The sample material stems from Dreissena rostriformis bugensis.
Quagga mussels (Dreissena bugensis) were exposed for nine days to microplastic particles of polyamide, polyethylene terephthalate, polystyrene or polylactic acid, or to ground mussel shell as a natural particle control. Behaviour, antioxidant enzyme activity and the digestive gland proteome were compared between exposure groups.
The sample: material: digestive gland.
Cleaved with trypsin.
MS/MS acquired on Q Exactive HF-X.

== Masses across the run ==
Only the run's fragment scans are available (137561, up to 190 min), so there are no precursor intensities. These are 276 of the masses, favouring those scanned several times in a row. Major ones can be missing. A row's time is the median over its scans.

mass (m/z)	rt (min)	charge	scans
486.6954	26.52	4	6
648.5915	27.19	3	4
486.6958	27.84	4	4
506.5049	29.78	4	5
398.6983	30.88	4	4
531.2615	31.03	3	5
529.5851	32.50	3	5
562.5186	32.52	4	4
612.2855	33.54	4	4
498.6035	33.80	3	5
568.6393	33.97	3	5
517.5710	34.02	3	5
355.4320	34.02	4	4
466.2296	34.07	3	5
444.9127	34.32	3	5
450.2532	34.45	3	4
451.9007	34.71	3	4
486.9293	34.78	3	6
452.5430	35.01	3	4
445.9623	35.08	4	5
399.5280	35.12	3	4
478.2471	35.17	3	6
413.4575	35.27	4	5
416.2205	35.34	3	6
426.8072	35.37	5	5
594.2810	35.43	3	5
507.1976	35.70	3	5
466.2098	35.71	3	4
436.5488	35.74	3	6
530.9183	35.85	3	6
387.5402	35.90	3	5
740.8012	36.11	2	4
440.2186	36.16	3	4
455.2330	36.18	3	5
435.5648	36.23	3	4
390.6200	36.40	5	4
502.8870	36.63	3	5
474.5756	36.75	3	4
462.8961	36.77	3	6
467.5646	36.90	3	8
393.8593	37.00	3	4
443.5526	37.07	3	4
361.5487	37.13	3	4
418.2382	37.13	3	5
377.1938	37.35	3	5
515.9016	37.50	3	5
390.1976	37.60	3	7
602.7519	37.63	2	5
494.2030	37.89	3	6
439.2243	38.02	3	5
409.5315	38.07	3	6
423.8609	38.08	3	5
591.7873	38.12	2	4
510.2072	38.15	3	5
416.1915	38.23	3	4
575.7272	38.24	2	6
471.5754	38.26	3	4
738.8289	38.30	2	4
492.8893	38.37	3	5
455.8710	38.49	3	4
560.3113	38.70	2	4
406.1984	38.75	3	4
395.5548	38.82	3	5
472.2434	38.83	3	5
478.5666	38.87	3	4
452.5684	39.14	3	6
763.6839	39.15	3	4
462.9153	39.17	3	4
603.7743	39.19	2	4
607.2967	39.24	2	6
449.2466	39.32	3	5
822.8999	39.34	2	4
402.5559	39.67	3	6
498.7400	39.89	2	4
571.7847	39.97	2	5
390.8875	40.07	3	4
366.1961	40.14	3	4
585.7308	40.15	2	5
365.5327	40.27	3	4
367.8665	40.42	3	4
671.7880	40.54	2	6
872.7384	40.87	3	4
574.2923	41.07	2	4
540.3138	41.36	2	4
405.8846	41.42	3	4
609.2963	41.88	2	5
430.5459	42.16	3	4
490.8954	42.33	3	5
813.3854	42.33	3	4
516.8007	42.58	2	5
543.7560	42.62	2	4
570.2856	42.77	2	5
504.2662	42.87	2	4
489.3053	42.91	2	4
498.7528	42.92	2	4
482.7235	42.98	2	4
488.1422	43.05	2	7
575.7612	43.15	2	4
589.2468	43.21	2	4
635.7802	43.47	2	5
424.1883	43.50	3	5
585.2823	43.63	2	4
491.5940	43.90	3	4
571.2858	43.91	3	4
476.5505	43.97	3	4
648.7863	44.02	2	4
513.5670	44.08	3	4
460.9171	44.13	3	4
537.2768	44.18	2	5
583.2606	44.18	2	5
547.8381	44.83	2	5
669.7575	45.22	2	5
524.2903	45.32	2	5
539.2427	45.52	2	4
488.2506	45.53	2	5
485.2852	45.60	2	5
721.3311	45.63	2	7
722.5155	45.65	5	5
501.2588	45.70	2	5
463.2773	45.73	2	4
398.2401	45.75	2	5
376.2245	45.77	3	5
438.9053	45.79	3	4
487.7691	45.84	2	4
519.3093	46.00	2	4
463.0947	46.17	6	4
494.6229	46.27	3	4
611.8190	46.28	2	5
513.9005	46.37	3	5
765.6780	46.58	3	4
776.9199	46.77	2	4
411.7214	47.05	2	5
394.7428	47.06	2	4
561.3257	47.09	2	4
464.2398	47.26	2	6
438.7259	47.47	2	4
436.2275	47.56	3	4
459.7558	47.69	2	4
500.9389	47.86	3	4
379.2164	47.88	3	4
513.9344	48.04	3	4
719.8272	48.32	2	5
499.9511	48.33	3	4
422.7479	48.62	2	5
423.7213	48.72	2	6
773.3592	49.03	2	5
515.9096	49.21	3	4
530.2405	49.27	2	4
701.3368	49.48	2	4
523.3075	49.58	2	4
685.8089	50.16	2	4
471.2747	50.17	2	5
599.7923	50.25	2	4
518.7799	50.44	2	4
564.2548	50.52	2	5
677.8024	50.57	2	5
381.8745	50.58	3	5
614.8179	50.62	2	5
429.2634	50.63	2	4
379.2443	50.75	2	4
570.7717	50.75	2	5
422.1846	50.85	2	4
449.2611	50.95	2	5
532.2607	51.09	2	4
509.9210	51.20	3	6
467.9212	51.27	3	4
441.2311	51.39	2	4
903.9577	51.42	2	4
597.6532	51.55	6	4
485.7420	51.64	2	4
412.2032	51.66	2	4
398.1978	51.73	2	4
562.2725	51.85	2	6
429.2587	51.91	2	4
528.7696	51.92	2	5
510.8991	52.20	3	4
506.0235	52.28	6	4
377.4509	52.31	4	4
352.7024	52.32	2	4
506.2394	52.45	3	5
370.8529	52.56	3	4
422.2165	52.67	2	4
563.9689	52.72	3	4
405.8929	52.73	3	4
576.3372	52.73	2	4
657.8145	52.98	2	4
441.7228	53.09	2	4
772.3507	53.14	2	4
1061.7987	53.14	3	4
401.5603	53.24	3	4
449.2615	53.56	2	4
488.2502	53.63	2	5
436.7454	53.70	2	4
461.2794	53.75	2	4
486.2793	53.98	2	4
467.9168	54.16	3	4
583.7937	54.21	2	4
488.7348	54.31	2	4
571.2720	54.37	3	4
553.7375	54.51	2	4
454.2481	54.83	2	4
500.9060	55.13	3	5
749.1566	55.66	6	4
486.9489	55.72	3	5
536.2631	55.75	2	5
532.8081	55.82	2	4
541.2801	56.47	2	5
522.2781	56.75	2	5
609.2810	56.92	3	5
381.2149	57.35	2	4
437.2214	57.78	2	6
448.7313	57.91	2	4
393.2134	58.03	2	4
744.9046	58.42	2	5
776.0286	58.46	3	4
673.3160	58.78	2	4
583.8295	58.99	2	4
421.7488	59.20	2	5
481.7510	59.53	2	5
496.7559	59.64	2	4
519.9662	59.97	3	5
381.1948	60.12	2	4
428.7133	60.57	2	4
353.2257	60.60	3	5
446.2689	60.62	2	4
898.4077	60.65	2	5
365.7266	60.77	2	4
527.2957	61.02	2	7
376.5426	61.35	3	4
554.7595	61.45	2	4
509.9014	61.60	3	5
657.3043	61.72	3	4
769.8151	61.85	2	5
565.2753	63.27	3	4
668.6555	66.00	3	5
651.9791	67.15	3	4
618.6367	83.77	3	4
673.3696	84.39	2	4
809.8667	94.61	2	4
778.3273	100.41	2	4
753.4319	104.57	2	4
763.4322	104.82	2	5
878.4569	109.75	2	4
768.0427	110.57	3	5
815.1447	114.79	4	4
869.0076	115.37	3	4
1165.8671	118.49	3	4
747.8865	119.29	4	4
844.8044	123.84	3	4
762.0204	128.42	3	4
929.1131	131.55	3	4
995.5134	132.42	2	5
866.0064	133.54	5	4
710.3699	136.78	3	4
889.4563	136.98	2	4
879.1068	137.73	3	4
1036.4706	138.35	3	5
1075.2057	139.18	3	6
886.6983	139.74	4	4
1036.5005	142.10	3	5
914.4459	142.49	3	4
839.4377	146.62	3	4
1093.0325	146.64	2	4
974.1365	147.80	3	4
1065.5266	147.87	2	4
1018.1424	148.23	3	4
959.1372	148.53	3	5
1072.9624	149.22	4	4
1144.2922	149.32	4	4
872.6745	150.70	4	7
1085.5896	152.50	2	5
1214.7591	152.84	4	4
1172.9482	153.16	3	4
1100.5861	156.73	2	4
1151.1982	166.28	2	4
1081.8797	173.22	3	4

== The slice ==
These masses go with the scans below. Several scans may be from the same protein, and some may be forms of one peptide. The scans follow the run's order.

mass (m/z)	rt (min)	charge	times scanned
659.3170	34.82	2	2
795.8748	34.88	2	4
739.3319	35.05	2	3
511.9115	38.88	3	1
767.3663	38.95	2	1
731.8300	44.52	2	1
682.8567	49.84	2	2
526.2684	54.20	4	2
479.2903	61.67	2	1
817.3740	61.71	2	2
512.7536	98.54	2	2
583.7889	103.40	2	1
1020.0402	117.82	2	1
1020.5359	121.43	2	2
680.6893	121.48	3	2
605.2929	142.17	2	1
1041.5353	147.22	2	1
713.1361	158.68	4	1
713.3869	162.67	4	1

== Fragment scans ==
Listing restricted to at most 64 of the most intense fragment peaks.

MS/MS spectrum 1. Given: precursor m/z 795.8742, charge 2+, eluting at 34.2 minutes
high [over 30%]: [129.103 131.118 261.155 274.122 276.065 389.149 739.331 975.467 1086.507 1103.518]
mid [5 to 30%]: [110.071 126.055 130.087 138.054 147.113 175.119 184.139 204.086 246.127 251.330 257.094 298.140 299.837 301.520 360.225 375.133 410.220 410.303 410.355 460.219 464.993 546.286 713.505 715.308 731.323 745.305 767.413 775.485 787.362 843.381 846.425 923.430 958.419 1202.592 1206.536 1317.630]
Plausible peptides:
#1 IC[+57.0215]DVQEGDKADVNK, almost certain
Protein: Aldehyde dehydrogenase (DPMN_143499, A0A9D4GH85, Dreissena polymorpha)
Fragment annotation: 129.103 is y1-H2O; 130.087 is y1-NH3; 147.113 is y1; 246.127 is a2; 261.155 is y2; 274.122 is b2; 276.065 is internal C[+57.0215]D; 360.225 is y3; 375.133 is internal C[+57.0215]DV; 389.149 is b3; 546.286 is y5; 739.331 is y13^2; 745.305 is b6; 787.362 is parent-NH3^2; 846.425 is y8; 975.467 is y9; 1086.507 is y10-NH3; 1103.518 is y10; 1202.592 is y11; 1317.630 is y12

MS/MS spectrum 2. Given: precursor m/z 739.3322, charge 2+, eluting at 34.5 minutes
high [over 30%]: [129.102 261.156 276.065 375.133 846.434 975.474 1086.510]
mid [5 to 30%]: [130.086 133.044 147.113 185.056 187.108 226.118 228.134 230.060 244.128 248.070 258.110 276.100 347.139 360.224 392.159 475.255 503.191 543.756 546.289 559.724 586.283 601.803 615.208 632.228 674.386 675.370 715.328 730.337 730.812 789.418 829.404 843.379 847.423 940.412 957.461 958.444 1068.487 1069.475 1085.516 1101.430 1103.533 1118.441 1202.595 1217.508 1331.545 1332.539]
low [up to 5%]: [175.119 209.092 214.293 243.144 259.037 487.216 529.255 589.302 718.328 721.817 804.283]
Compared with scan 1, this peptide measures about 113.08 Da lighter. Recurring here: scan 1's y1, y2, y3, y5, y8, y9, y10 and y11. Shifted by that mass: scan 1's b3 to 276.065 (b2 here), b6 to 632.228 (b5 here).
Plausible peptides:
#1 C[+57.0215]DVQEGDKADVNK, almost certain
Protein: Aldehyde dehydrogenase (DPMN_143499, A0A9D4GH85, Dreissena polymorpha)
Fragment annotation: 129.102 is y1-H2O; 130.086 is y1-NH3; 133.044 is a1; 147.113 is y1; 228.134 is internal VQ; 243.144 is y2-H2O; 244.128 is y2-NH3; 248.070 is a2; 258.110 is internal QE; 261.156 is y2; 276.065 is b2; 347.139 is a3; 360.224 is y3; 375.133 is b3; 475.255 is y4; 503.191 is b4; 543.756 is y10-NH3^2; 546.289 is y5; 559.724 is b10^2; 601.803 is y11^2; 615.208 is b5-NH3; 632.228 is b5; 674.386 is y6; 730.812 is parent-NH3^2; 789.418 is y7; 804.283 is b7; 829.404 is y8-NH3; 846.434 is y8; 957.461 is y9-H2O; 958.444 is y9-NH3; 975.474 is y9; 1085.516 is y10-H2O; 1086.510 is y10-NH3; 1103.533 is y10; 1118.441 is b10; 1202.595 is y11; 1217.508 is b11; 1331.545 is b12; 1332.539 is b12 13C

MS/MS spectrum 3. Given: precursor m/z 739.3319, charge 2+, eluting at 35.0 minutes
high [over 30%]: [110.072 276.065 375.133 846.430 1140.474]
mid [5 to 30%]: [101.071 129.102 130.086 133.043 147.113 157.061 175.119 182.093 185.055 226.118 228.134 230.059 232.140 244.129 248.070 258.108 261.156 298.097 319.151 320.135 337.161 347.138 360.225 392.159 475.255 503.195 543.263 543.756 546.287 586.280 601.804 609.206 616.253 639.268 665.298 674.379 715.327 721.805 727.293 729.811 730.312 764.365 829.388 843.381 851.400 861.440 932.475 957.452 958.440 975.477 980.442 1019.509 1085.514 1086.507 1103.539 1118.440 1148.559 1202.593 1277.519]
The same precursor as scan 2. The peaks in common include that scan's y4, y5, y6, y8, y9, y10, y11 and y11^2.
Plausible peptides:
#1 C[+57.0215]DVQEGDKADVNK, almost certain
Protein: Aldehyde dehydrogenase (DPMN_143499, A0A9D4GH85, Dreissena polymorpha)
Fragment annotation: 101.071 is imm Q; 129.102 is y1-H2O; 130.086 is y1-NH3; 133.043 is a1; 147.113 is y1; 228.134 is internal VQ; 244.129 is y2-NH3; 248.070 is a2; 258.108 is internal QE; 261.156 is y2; 276.065 is b2; 347.138 is a3; 360.225 is y3; 375.133 is b3; 475.255 is y4; 503.195 is b4; 543.263 is y10-H2O^2; 543.756 is y10-NH3^2; 546.287 is y5; 601.804 is y11^2; 674.379 is y6; 846.430 is y8; 957.452 is y9-H2O; 958.440 is y9-NH3; 975.477 is y9; 1085.514 is y10-H2O; 1086.507 is y10-NH3; 1103.539 is y10; 1118.440 is b10; 1202.593 is y11

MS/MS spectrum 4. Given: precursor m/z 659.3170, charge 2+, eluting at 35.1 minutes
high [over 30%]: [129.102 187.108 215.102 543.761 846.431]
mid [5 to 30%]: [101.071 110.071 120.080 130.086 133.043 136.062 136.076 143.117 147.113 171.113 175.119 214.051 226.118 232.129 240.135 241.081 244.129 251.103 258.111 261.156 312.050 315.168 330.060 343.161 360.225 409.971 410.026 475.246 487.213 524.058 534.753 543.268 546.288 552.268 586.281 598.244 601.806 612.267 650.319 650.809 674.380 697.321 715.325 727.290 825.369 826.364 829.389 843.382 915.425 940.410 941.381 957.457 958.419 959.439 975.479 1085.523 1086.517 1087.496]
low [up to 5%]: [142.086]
Against scan 3, the neutral mass is about 160.03 Da lighter. Shared peaks include that scan's y2, y3, y4, y5, y6, y8, y9 and y11^2. Shifted by that mass: that scan's b3 to 215.102 (b2 here), b4 to 343.161 (b3 here), b10 to 958.419 (b9 here).
Plausible peptides:
#1 DVQEGDKADVNK, almost certain
Protein: Aldehyde dehydrogenase (DPMN_143499, A0A9D4GH85, Dreissena polymorpha)
Fragment annotation: 101.071 is imm Q; 129.102 is y1-H2O; 130.086 is y1-NH3; 147.113 is y1; 187.108 is a2; 215.102 is b2; 244.129 is y2-NH3; 258.111 is internal QE; 261.156 is y2; 315.168 is a3; 343.161 is b3; 360.225 is y3; 475.246 is y4; 543.268 is y10-H2O^2; 543.761 is y10-NH3^2; 546.288 is y5; 552.268 is y10^2; 601.806 is y11^2; 650.319 is parent-H2O^2; 650.809 is parent-NH3^2; 674.380 is y6; 825.369 is b8-H2O; 826.364 is b8-NH3; 843.382 is b8; 846.431 is y8; 940.410 is b9-H2O; 941.381 is b9-NH3; 957.457 is y9-H2O; 958.419 is b9; 975.479 is y9; 1085.523 is y10-H2O; 1086.517 is y10-NH3

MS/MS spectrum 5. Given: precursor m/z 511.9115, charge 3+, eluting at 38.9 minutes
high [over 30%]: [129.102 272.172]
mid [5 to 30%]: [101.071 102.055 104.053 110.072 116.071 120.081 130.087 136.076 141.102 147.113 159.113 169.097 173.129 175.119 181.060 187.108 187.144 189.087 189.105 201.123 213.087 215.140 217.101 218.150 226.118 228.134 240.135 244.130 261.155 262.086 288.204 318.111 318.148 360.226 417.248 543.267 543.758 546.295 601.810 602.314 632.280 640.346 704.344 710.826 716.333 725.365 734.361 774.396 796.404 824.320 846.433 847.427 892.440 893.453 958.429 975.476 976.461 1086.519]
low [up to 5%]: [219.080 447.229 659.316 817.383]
Compared with scan 1, the neutral mass is about 57.02 Da lighter. Recurring here: that scan's y1, y2, y3, y5, y8 and y9. Shifted by that mass, divided by the ion's charge: that scan's b2 to 217.101, y13^2 to 710.826.
Plausible peptides:
#1 ICDVQEGDKADVNK, almost certain
Protein: Aldehyde dehydrogenase (DPMN_143499, A0A9D4GH85, Dreissena polymorpha)
Fragment annotation: 101.071 is imm Q; 102.055 is imm E; 129.102 is y1-H2O; 130.087 is y1-NH3; 147.113 is y1; 189.105 is a2; 217.101 is b2; 244.130 is y2-NH3; 261.155 is y2; 318.111 is internal CDV; 360.226 is y3; 543.267 is y10-H2O^2; 543.758 is y10-NH3^2; 546.295 is y5; 601.810 is y11^2; 602.314 is y11^2 13C; 659.316 is y12^2; 710.826 is y13^2; 846.433 is y8; 975.476 is y9; 1086.519 is y10-NH3

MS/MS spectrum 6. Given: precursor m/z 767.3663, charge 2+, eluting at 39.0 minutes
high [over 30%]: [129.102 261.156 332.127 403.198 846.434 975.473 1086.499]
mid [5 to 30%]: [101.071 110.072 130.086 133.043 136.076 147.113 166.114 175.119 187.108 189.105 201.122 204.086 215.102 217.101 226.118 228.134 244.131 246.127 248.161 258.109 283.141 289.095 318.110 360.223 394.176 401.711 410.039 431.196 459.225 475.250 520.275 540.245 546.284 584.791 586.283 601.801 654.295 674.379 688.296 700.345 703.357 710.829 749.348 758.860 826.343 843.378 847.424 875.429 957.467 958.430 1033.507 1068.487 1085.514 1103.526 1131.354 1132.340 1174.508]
The same neutral mass as scan 5, at another charge and at about the same time. Recurring here: scan 5's y1, y2, y3, y5, y8, y9, y11^2 and y13^2.
Plausible peptides:
#1 ICDVQEGDKADVNK, almost certain
Protein: Aldehyde dehydrogenase (DPMN_143499, A0A9D4GH85, Dreissena polymorpha)
Fragment annotation: 101.071 is imm Q; 129.102 is y1-H2O; 130.086 is y1-NH3; 147.113 is y1; 187.108 is internal DV-CO; 189.105 is a2; 215.102 is internal DV; 217.101 is b2; 228.134 is internal VQ; 244.131 is y2-NH3; 258.109 is internal QE; 261.156 is y2; 318.110 is internal CDV; 332.127 is b3; 360.223 is y3; 403.198 is a4; 431.196 is b4; 475.250 is y4; 546.284 is y5; 601.801 is y11^2; 674.379 is y6; 688.296 is b6; 710.829 is y13^2; 758.860 is parent-NH3^2; 846.434 is y8; 957.467 is y9-H2O; 958.430 is y9-NH3; 975.473 is y9; 1085.514 is y10-H2O; 1086.499 is y10-NH3; 1103.526 is y10; 1174.508 is b11

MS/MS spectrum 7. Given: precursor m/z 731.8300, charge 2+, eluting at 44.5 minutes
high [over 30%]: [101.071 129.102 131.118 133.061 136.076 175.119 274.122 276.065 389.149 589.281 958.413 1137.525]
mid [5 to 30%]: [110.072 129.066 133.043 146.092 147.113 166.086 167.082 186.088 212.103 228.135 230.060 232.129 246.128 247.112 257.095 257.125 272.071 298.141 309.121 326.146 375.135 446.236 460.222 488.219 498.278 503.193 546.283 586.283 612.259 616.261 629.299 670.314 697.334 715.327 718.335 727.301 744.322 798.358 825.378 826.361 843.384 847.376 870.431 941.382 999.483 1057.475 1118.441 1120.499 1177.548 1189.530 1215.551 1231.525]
Relative to scan 1, the neutral mass is about 128.09 Da lighter. Shared peaks include scan 1's b2 and b3. Shifted by that mass: scan 1's y8 to 718.335 (y7 here), y9 to 847.376 (y8 here), y12 to 1189.530 (y11 here).
Plausible peptides:
#1 IC[+57.0215]DVQEGDKADVN, almost certain
Protein: Aldehyde dehydrogenase (DPMN_143499, A0A9D4GH85, Dreissena polymorpha)
Fragment annotation: 101.071 is imm Q; 133.043 is imm C(cam); 133.061 is y1; 232.129 is y2; 246.128 is a2; 274.122 is b2; 375.135 is internal C[+57.0215]DV; 389.149 is b3; 460.222 is a4; 488.219 is b4; 503.193 is internal C[+57.0215]DVQ; 546.283 is y5; 616.261 is b11^2; 718.335 is y7; 727.301 is b6-H2O; 847.376 is y8; 958.413 is y9-NH3; 1057.475 is y10-NH3; 1189.530 is y11; 1231.525 is b11

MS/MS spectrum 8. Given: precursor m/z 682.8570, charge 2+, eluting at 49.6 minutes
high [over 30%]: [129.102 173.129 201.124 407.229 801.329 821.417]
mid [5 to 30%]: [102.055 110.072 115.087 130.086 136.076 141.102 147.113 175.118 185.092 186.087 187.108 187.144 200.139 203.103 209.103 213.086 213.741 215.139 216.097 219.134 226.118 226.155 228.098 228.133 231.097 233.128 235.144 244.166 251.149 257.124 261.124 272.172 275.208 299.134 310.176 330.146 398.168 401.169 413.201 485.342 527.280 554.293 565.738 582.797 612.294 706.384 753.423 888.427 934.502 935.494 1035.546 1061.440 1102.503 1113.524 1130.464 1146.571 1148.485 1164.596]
Plausible peptides:
#1 SLETLDNGKPYK, almost certain
Protein: Aldehyde dehydrogenase (DPMN_143499, A0A9D4GH85, Dreissena polymorpha)
Fragment annotation: 102.055 is imm E; 129.102 is y1-H2O; 130.086 is y1-NH3; 136.076 is imm Y; 147.113 is y1; 173.129 is a2; 187.144 is internal TL-CO; 201.124 is b2; 203.103 is internal ET-CO; 213.086 is internal ET-H2O; 215.139 is internal TL; 226.155 is internal KP; 231.097 is internal ET; 233.128 is internal PY-CO; 261.124 is internal PY; 310.176 is y2; 407.229 is y3; 413.201 is b4-H2O; 582.797 is y10^2; 706.384 is y6; 821.417 is y7; 934.502 is y8; 1035.546 is y9; 1146.571 is y10-H2O; 1164.596 is y10

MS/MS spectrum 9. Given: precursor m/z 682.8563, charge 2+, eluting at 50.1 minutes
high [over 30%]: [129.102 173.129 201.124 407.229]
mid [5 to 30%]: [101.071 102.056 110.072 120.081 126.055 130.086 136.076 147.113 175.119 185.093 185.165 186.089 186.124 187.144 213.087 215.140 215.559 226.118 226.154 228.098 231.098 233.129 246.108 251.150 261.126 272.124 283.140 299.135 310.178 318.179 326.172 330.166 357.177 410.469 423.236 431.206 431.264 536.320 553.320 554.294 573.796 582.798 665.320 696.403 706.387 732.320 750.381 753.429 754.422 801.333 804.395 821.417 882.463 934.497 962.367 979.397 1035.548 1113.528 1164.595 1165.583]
Same precursor as scan 8. Recurring here: that scan's y2, y3, y6, y7, y8, y9, y10 and y10^2.
Plausible peptides:
#1 SLETLDNGKPYK, almost certain
Protein: Aldehyde dehydrogenase (DPMN_143499, A0A9D4GH85, Dreissena polymorpha)
Fragment annotation: 102.056 is imm E; 129.102 is y1-H2O; 130.086 is y1-NH3; 136.076 is imm Y; 147.113 is y1; 173.129 is a2; 186.124 is internal GK; 187.144 is internal TL-CO; 201.124 is b2; 213.087 is internal ET-H2O; 215.140 is internal TL; 226.154 is internal KP; 231.098 is internal ET; 233.129 is internal PY-CO; 261.126 is internal PY; 310.178 is y2; 330.166 is b3; 407.229 is y3; 573.796 is y10-H2O^2; 582.798 is y10^2; 706.387 is y6; 804.395 is y7-NH3; 821.417 is y7; 934.497 is y8; 1035.548 is y9; 1164.595 is y10

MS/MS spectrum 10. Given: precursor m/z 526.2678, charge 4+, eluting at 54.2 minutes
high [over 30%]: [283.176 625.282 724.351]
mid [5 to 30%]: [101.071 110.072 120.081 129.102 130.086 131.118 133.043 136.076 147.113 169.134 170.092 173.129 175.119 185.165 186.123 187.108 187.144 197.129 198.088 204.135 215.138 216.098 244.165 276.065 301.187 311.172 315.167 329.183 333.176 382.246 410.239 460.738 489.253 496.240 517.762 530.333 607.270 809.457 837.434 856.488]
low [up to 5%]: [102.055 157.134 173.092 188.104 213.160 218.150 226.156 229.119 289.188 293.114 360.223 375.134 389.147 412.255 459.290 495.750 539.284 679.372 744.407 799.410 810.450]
Plausible peptides:
#1 IC[+57.0215]DVQEGDKADVNKAVAAAK, highly likely
Protein: Aldehyde dehydrogenase (DPMN_143499, A0A9D4GH85, Dreissena polymorpha)
Fragment annotation: 101.071 is imm Q; 102.055 is imm E; 129.102 is y1-H2O; 130.086 is y1-NH3; 133.043 is imm C(cam); 147.113 is y1; 218.150 is y2; 289.188 is y3; 360.223 is y4; 389.147 is b3; 459.290 is y5; 530.333 is y6; 607.270 is b11-H2O^2; 679.372 is y14^2; 799.410 is y16-NH3^2

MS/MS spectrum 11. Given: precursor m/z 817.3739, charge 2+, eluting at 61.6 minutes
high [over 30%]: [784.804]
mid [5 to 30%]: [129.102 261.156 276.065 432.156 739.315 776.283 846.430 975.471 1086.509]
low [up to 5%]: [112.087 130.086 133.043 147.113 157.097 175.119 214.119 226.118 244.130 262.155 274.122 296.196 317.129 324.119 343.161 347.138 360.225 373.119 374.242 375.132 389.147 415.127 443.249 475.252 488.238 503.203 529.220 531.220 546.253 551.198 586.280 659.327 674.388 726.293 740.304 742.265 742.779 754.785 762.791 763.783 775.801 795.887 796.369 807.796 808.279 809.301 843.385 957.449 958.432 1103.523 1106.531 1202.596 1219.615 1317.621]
Against scan 1, this peptide measures about 43.00 Da heavier. The peaks in common include that scan's y1, y2, y3, y8, y9, y10, y11 and y12. Moved by the same mass: scan 1's b2 to 317.129, b3 to 432.156.
Plausible peptides:
#1 [+43.0058]-IC[+57.0215]DVQEGDKADVNK, highly likely
Protein: Aldehyde dehydrogenase (DPMN_143499, A0A9D4GH85, Dreissena polymorpha)
Fragment annotation: 129.102 is a1; 130.086 is y1-NH3; 133.043 is imm C(cam); 147.113 is y1; 157.097 is b1; 244.130 is y2-NH3; 261.156 is y2; 317.129 is b2; 343.161 is internal DVQ; 360.225 is y3; 375.132 is internal C[+57.0215]DV; 432.156 is b3; 475.252 is y4; 488.238 is y9^2; 531.220 is b4; 659.327 is y12^2; 674.388 is y6; 846.430 is y8; 957.449 is y9-H2O; 958.432 is y9-NH3; 975.471 is y9; 1086.509 is y10-NH3; 1103.523 is y10; 1202.596 is y11; 1317.621 is y12

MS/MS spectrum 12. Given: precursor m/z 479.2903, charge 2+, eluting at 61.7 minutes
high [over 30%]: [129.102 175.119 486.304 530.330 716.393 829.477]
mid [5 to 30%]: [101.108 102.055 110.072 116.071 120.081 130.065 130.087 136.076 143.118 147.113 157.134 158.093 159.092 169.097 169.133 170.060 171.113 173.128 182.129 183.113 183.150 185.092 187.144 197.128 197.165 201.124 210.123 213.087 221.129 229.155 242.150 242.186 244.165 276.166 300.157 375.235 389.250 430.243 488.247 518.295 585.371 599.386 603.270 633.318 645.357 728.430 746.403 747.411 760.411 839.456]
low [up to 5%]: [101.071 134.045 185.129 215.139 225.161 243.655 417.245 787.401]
Plausible peptides:
#1 KLADLIER, almost certain
Protein: Aldehyde dehydrogenase (DPMN_143499, A0A9D4GH85, Dreissena polymorpha)
Fragment annotation: 101.108 is a1; 102.055 is imm E; 158.093 is y1-NH3; 175.119 is y1; 225.161 is b2-NH3; 242.186 is b2; 300.157 is internal LAD; 417.245 is y3; 530.330 is y4; 645.357 is y5; 716.393 is y6; 829.477 is y7

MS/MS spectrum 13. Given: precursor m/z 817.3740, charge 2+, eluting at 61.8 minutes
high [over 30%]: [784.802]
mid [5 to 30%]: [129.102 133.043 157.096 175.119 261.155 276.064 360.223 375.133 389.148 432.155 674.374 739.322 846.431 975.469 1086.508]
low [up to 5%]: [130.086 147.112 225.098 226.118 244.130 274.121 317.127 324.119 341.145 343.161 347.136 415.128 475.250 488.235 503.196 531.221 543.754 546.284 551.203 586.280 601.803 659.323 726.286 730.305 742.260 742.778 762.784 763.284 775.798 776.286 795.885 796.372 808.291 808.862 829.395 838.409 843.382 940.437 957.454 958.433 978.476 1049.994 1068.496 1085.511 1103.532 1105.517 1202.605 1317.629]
The same precursor as scan 11 and at about the same time. The peaks in common include that scan's y6, y8, y9, y9^2, y10, y11, y12 and y12^2.
Plausible peptides:
#1 [+43.0058]-IC[+57.0215]DVQEGDKADVNK, highly likely
Protein: Aldehyde dehydrogenase (DPMN_143499, A0A9D4GH85, Dreissena polymorpha)
Fragment annotation: 129.102 is a1; 130.086 is y1-NH3; 133.043 is imm C(cam); 147.112 is y1; 157.096 is b1; 244.130 is y2-NH3; 261.155 is y2; 317.127 is b2; 343.161 is internal DVQ; 360.223 is y3; 375.133 is internal C[+57.0215]DV; 432.155 is b3; 475.250 is y4; 488.235 is y9^2; 531.221 is b4; 543.754 is y10-NH3^2; 546.284 is y5; 601.803 is y11^2; 659.323 is y12^2; 674.374 is y6; 739.322 is y13^2; 808.862 is parent-NH3^2; 829.395 is y8-NH3; 846.431 is y8; 957.454 is y9-H2O; 958.433 is y9-NH3; 975.469 is y9; 1085.511 is y10-H2O; 1086.508 is y10-NH3; 1103.532 is y10; 1202.605 is y11; 1317.629 is y12

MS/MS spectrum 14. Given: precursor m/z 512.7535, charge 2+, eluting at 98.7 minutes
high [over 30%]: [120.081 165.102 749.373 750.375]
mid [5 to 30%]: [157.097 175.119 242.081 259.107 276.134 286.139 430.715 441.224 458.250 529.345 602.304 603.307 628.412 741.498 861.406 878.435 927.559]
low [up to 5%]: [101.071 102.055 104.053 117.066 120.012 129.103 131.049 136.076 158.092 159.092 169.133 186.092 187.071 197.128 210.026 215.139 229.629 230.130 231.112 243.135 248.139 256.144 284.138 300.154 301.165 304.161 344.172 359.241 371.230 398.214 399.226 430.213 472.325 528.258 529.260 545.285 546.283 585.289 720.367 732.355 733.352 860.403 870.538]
Plausible peptides:
#1 FQFGSPWR, almost certain
Protein: Aldehyde dehydrogenase (DPMN_143499, A0A9D4GH85, Dreissena polymorpha)
Fragment annotation: 101.071 is imm Q; 120.081 is imm F; 158.092 is y1-NH3; 159.092 is imm W; 175.119 is y1; 248.139 is a2; 256.144 is internal PW-CO; 259.107 is b2-NH3; 276.134 is b2; 284.138 is internal PW; 344.172 is y2-NH3; 430.213 is y7-H2O^2; 441.224 is y3-NH3; 458.250 is y3; 528.258 is y4-NH3; 545.285 is y4; 602.304 is y5; 749.373 is y6; 860.403 is y7-NH3

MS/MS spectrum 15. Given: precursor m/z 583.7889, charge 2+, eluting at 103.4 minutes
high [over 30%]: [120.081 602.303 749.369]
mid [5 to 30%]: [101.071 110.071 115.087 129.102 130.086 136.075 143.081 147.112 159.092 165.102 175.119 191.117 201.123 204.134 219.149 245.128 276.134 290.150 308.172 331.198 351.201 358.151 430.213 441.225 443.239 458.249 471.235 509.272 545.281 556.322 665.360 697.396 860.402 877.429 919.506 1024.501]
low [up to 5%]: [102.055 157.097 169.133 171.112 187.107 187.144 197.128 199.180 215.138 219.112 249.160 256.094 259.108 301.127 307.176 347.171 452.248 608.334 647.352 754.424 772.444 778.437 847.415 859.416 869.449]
Relative to scan 14, the neutral mass is about 142.07 Da heavier. Shared peaks include that scan's y1, y3, y4, y5 and y6.
Plausible peptides:
#1 AAFQFGSPWR, almost certain
Protein: Aldehyde dehydrogenase (DPMN_143499, A0A9D4GH85, Dreissena polymorpha)
Fragment annotation: 101.071 is imm Q; 115.087 is a2; 120.081 is imm F; 143.081 is b2; 159.092 is imm W; 175.119 is y1; 191.117 is internal AF-CO; 219.112 is internal AF; 276.134 is internal FQ; 290.150 is b3; 347.171 is internal AFQ; 430.213 is y7-H2O^2; 441.225 is y3-NH3; 458.249 is y3; 545.281 is y4; 602.303 is y5; 749.369 is y6; 859.416 is y7-H2O; 860.402 is y7-NH3; 877.429 is y7; 1024.501 is y8

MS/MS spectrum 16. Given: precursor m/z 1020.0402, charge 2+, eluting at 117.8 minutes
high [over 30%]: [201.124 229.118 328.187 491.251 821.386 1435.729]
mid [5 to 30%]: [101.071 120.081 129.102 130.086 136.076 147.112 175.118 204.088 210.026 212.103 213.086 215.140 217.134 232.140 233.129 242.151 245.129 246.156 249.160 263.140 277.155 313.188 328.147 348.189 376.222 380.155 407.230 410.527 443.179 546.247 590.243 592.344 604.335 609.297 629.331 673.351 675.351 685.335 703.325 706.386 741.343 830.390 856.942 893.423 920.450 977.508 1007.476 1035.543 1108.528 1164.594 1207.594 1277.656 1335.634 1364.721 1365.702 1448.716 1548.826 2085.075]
Compared with scan 8, this peptide measures about 674.37 Da heavier. Recurring here: that scan's y1, y3, y6, y9 and y10.
Plausible peptides:
#1 DIVYIASLETLDNGKPYK, almost certain
Protein: Aldehyde dehydrogenase (DPMN_143499, A0A9D4GH85, Dreissena polymorpha)
Fragment annotation: 129.102 is y1-H2O; 130.086 is y1-NH3; 136.076 is imm Y; 147.112 is y1; 201.124 is a2; 215.140 is internal TL; 229.118 is b2; 249.160 is internal YI-CO; 263.140 is internal VY; 277.155 is internal YI; 328.187 is b3; 348.189 is internal YIA; 376.222 is internal IVY; 407.230 is y3; 491.251 is b4; 592.344 is y5; 604.335 is b5; 706.386 is y6; 856.942 is b16-NH3^2; 1035.543 is y9; 1164.594 is y10; 1277.656 is y11; 1364.721 is y12; 1435.729 is y13; 1548.826 is y14

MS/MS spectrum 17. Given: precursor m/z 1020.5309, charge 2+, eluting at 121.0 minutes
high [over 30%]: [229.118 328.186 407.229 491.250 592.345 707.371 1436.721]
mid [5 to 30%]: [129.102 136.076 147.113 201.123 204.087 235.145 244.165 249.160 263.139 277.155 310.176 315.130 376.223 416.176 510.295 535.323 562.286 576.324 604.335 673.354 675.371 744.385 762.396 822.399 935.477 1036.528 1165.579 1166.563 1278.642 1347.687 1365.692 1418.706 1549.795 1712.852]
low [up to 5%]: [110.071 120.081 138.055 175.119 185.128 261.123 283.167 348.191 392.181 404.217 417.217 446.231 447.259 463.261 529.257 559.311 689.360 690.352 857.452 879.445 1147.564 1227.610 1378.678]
Compared with scan 16, the neutral mass is about 0.98 Da heavier. Recurring here: that scan's b2, b3, b4, b5, y1, y3 and y5. Moved by the same mass: scan 16's y6 to 707.371, y9 to 1036.528, y10 to 1165.579, y12 to 1365.692, y13 to 1436.721.
Plausible peptides:
#1 DIVYIASLETLDN[+0.9840]GKPYK, almost certain
Protein: Aldehyde dehydrogenase (DPMN_143499, A0A9D4GH85, Dreissena polymorpha)
Fragment annotation: 129.102 is y1-H2O; 136.076 is imm Y; 147.113 is y1; 185.128 is internal IA; 201.123 is a2; 229.118 is b2; 235.145 is internal VY-CO; 249.160 is internal YI-CO; 261.123 is internal PY; 263.139 is internal VY; 277.155 is internal YI; 310.176 is y2; 328.186 is b3; 348.191 is internal YIA; 376.223 is internal IVY; 407.229 is y3; 416.176 is internal DN[+0.9840]GK; 447.259 is internal VYIA; 491.250 is b4; 535.323 is y4; 592.345 is y5; 604.335 is b5; 675.371 is b6; 690.352 is y6-NH3; 707.371 is y6; 744.385 is b7-H2O; 762.396 is b7; 822.399 is y7; 935.477 is y8; 1036.528 is y9; 1147.564 is y10-H2O; 1165.579 is y10; 1347.687 is y12-H2O; 1365.692 is y12; 1418.706 is y13-H2O; 1436.721 is y13

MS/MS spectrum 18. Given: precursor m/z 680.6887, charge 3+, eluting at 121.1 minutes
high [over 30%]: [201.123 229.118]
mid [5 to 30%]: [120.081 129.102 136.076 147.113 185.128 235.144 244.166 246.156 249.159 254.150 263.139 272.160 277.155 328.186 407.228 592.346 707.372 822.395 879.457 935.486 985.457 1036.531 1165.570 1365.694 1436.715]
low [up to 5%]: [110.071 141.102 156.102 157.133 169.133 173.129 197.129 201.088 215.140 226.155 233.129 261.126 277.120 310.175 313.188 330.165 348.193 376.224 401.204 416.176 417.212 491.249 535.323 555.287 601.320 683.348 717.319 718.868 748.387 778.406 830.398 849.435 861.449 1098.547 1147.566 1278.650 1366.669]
Same neutral mass as scan 17, in a different charge state and at about the same time. Shared peaks include that scan's y5, y6, y7, y8, y9, y10, y12 and y13.
Plausible peptides:
#1 DIVYIASLETLDN[+0.9840]GKPYK, almost certain
Protein: Aldehyde dehydrogenase (DPMN_143499, A0A9D4GH85, Dreissena polymorpha)
Fragment annotation: 129.102 is y1-H2O; 136.076 is imm Y; 147.113 is y1; 157.133 is internal IA-CO; 185.128 is internal IA; 197.129 is internal TL-H2O; 201.123 is a2; 215.140 is internal TL; 226.155 is internal KP; 229.118 is b2; 235.144 is internal VY-CO; 249.159 is internal YI-CO; 254.150 is internal IAS-H2O; 263.139 is internal VY; 272.160 is internal IAS; 277.155 is internal YI; 310.175 is y2; 328.186 is b3; 330.165 is internal SLE; 348.193 is internal YIA; 376.224 is internal IVY; 401.204 is internal ASLE; 407.228 is y3; 416.176 is internal DN[+0.9840]GK; 491.249 is b4; 535.323 is y4; 592.346 is y5; 683.348 is y12^2; 707.372 is y6; 718.868 is y13^2; 822.395 is y7; 935.486 is y8; 1036.531 is y9; 1147.566 is y10-H2O; 1165.570 is y10; 1278.650 is y11; 1365.694 is y12; 1436.715 is y13

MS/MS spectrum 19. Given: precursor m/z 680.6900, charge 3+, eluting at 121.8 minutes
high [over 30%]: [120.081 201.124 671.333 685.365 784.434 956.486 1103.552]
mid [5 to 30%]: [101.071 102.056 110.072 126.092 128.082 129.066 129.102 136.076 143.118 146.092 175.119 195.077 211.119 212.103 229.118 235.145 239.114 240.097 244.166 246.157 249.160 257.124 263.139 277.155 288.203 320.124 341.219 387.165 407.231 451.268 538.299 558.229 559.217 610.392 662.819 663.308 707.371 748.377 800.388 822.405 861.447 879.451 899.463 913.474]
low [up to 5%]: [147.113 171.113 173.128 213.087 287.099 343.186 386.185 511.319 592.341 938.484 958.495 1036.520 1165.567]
The same neutral mass as scan 17, at another charge. Recurring here: that scan's b2, y1, y3, y5, y6, y7, y9 and y10.
Plausible peptides:
#1 DIVYIASLETLDN[+0.9840]GKPYK, highly likely
Protein: Aldehyde dehydrogenase (DPMN_143499, A0A9D4GH85, Dreissena polymorpha)
Fragment annotation: 102.056 is imm E; 129.102 is y1-H2O; 136.076 is imm Y; 147.113 is y1; 201.124 is a2; 229.118 is b2; 407.231 is y3; 592.341 is y5; 707.371 is y6; 822.405 is y7; 938.484 is b17-H2O^2; 1036.520 is y9; 1165.567 is y10

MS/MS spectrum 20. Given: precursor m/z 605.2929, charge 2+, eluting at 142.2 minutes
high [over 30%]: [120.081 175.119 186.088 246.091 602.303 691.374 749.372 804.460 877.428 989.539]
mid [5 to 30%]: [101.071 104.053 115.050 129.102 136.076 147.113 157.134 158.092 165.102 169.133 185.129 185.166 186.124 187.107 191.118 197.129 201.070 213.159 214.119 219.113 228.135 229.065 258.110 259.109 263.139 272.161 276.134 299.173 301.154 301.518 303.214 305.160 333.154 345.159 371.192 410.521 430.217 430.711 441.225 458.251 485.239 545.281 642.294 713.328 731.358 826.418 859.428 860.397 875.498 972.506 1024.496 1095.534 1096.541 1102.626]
Against scan 15, this peptide measures about 43.01 Da heavier. The peaks in common include scan 15's y1, y3, y4, y5, y6, y7 and y8. Shifted by that mass: scan 15's b2 to 186.088, b3 to 333.154.
Plausible peptides:
#1 [+43.0058]-AAFQFGSPWR, highly likely
Protein: Aldehyde dehydrogenase (DPMN_143499, A0A9D4GH85, Dreissena polymorpha)
Fragment annotation: 101.071 is imm Q; 115.050 is b1; 120.081 is imm F; 158.092 is a2; 175.119 is y1; 186.088 is b2; 191.118 is internal AF-CO; 219.113 is internal AF; 276.134 is internal FQ; 305.160 is a3; 333.154 is b3; 430.217 is y7-H2O^2; 441.225 is y3-NH3; 458.251 is y3; 545.281 is y4; 602.303 is y5; 731.358 is y6-H2O; 749.372 is y6; 860.397 is y7-NH3; 877.428 is y7; 1024.496 is y8; 1095.534 is y9; 1096.541 is y9 13C

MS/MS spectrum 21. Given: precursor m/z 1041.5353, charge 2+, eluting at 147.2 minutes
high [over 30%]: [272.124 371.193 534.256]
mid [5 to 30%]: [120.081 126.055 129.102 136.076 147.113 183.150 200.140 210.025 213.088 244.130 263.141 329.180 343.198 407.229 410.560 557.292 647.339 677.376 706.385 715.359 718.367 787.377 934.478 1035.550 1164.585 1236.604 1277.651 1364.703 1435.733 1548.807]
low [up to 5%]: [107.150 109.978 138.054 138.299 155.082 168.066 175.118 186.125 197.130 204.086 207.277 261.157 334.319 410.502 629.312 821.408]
Compared with scan 16, this peptide measures about 42.99 Da heavier. Recurring here: that scan's y3, y6, y9, y10, y11, y12, y13 and y14. Moved by the same mass: that scan's b5 to 647.339.
Plausible peptides:
#1 [+43.0058]-DIVYIASLETLDNGKPYK, highly likely
Protein: Aldehyde dehydrogenase (DPMN_143499, A0A9D4GH85, Dreissena polymorpha)
Fragment annotation: 129.102 is y1-H2O; 136.076 is imm Y; 147.113 is y1; 186.125 is internal GK; 244.130 is a2; 272.124 is b2; 343.198 is a3; 371.193 is b3; 407.229 is y3; 534.256 is b4; 647.339 is b5; 706.385 is y6; 718.367 is b6; 821.408 is y7; 1035.550 is y9; 1164.585 is y10; 1277.651 is y11; 1364.703 is y12; 1435.733 is y13; 1548.807 is y14

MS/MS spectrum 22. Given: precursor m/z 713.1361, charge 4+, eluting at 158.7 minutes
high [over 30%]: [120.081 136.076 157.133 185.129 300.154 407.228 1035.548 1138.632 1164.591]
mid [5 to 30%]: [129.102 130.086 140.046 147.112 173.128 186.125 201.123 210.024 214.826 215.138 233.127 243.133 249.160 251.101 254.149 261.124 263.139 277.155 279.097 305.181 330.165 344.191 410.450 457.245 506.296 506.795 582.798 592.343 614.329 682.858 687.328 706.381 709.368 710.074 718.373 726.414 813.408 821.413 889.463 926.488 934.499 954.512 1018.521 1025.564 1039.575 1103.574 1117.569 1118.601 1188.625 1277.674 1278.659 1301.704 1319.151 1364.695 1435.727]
Relative to scan 16, this peptide measures about 810.45 Da heavier. Recurring here: scan 16's y3, y5, y6, y9, y10, y11, y12 and y13. Shifted by that mass: scan 16's b2 to 1039.575 (b9 here), b3 to 1138.632 (b10 here), b4 to 1301.704 (b11 here).
Plausible peptides:
#1 LADLIERDIVYIASLETLDNGKPYK, almost certain
Protein: Aldehyde dehydrogenase (DPMN_143499, A0A9D4GH85, Dreissena polymorpha)
Fragment annotation: 129.102 is y1-H2O; 130.086 is y1-NH3; 136.076 is imm Y; 147.112 is y1; 157.133 is a2; 173.128 is internal SL-CO; 185.129 is b2; 186.125 is internal GK; 201.123 is internal SL; 215.138 is internal TL; 233.127 is internal PY-CO; 243.133 is internal IE; 249.160 is internal YI-CO; 261.124 is internal PY; 263.139 is internal VY; 277.155 is internal YI; 300.154 is b3; 330.165 is internal SLE; 407.228 is y3; 582.798 is y10^2; 592.343 is y5; 682.858 is y12^2; 706.381 is y6; 709.368 is y13-H2O^2; 718.373 is y13^2; 821.413 is y7; 926.488 is b8; 934.499 is y8; 1018.521 is y9-NH3; 1035.548 is y9; 1039.575 is b9; 1138.632 is b10; 1164.591 is y10; 1277.674 is y11; 1301.704 is b11; 1364.695 is y12; 1435.727 is y13

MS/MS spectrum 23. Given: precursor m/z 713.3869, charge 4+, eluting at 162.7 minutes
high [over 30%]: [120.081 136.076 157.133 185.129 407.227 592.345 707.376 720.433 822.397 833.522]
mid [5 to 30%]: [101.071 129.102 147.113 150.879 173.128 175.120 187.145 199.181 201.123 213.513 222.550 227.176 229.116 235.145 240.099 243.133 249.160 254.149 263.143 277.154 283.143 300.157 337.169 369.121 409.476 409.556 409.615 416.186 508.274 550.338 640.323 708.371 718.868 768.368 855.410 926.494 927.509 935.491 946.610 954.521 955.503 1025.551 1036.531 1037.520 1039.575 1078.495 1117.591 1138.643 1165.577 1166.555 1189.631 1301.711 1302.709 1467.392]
Against scan 22, this peptide measures about 1.00 Da heavier. Shared peaks include scan 22's b3, b8, b9, b10, b11, y1, y3 and y5. Shifted by that mass: that scan's y6 to 707.376, y7 to 822.397, y8 to 935.491, y9 to 1036.531, y10 to 1165.577.
Plausible peptides:
#1 LADLIERDIVYIASLETLDN[+0.9840]GKPYK, almost certain
Protein: Aldehyde dehydrogenase (DPMN_143499, A0A9D4GH85, Dreissena polymorpha)
Fragment annotation: 129.102 is y1-H2O; 136.076 is imm Y; 147.113 is y1; 157.133 is a2; 173.128 is internal SL-CO; 185.129 is b2; 199.181 is internal LI-CO; 201.123 is internal SL; 227.176 is internal LI; 229.116 is internal DL; 243.133 is internal IE; 249.160 is internal YI-CO; 277.154 is internal YI; 300.157 is b3; 407.227 is y3; 592.345 is y5; 707.376 is y6; 718.868 is y13^2; 822.397 is y7; 926.494 is b8; 935.491 is y8; 1036.531 is y9; 1039.575 is b9; 1138.643 is b10; 1165.577 is y10; 1301.711 is b11; 1302.709 is b11 13C

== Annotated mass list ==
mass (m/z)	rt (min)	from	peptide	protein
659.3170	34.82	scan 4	DVQEGDKADVNK	Aldehyde dehydrogenase (A0A9D4GH85)
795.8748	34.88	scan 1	IC[+57.0215]DVQEGDKADVNK	Aldehyde dehydrogenase (A0A9D4GH85)
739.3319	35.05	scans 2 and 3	C[+57.0215]DVQEGDKADVNK	Aldehyde dehydrogenase (A0A9D4GH85)
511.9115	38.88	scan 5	ICDVQEGDKADVNK	Aldehyde dehydrogenase (A0A9D4GH85)
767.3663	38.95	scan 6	ICDVQEGDKADVNK	Aldehyde dehydrogenase (A0A9D4GH85)
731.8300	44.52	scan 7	IC[+57.0215]DVQEGDKADVN	Aldehyde dehydrogenase (A0A9D4GH85)
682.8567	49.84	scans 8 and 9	SLETLDNGKPYK	Aldehyde dehydrogenase (A0A9D4GH85)
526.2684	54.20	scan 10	IC[+57.0215]DVQEGDKADVNKAVAAAK	Aldehyde dehydrogenase (A0A9D4GH85)
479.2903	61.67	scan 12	KLADLIER	Aldehyde dehydrogenase (A0A9D4GH85)
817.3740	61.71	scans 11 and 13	[+43.0058]-IC[+57.0215]DVQEGDKADVNK	Aldehyde dehydrogenase (A0A9D4GH85)
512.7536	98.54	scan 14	FQFGSPWR	Aldehyde dehydrogenase (A0A9D4GH85)
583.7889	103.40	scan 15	AAFQFGSPWR	Aldehyde dehydrogenase (A0A9D4GH85)
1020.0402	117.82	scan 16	DIVYIASLETLDNGKPYK	Aldehyde dehydrogenase (A0A9D4GH85)
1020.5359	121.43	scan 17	DIVYIASLETLDN[+0.9840]GKPYK	Aldehyde dehydrogenase (A0A9D4GH85)
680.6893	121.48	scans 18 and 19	DIVYIASLETLDN[+0.9840]GKPYK	Aldehyde dehydrogenase (A0A9D4GH85)
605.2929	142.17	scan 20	[+43.0058]-AAFQFGSPWR	Aldehyde dehydrogenase (A0A9D4GH85)
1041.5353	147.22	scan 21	[+43.0058]-DIVYIASLETLDNGKPYK	Aldehyde dehydrogenase (A0A9D4GH85)
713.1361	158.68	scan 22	LADLIERDIVYIASLETLDNGKPYK	Aldehyde dehydrogenase (A0A9D4GH85)
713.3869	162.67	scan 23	LADLIERDIVYIASLETLDN[+0.9840]GKPYK	Aldehyde dehydrogenase (A0A9D4GH85)

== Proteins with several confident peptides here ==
- Scans 1, 2, 3, 4, 5, 6, 7, 8, 9, 10, 11, 12, 13, 14, 15, 16, 17, 18, 19, 20, 21, 22 and 23: 11 peptides of Aldehyde dehydrogenase (DPMN_143499, A0A9D4GH85, Dreissena polymorpha). These scans cover residues 44-73 and 86-111 of its 495 residues.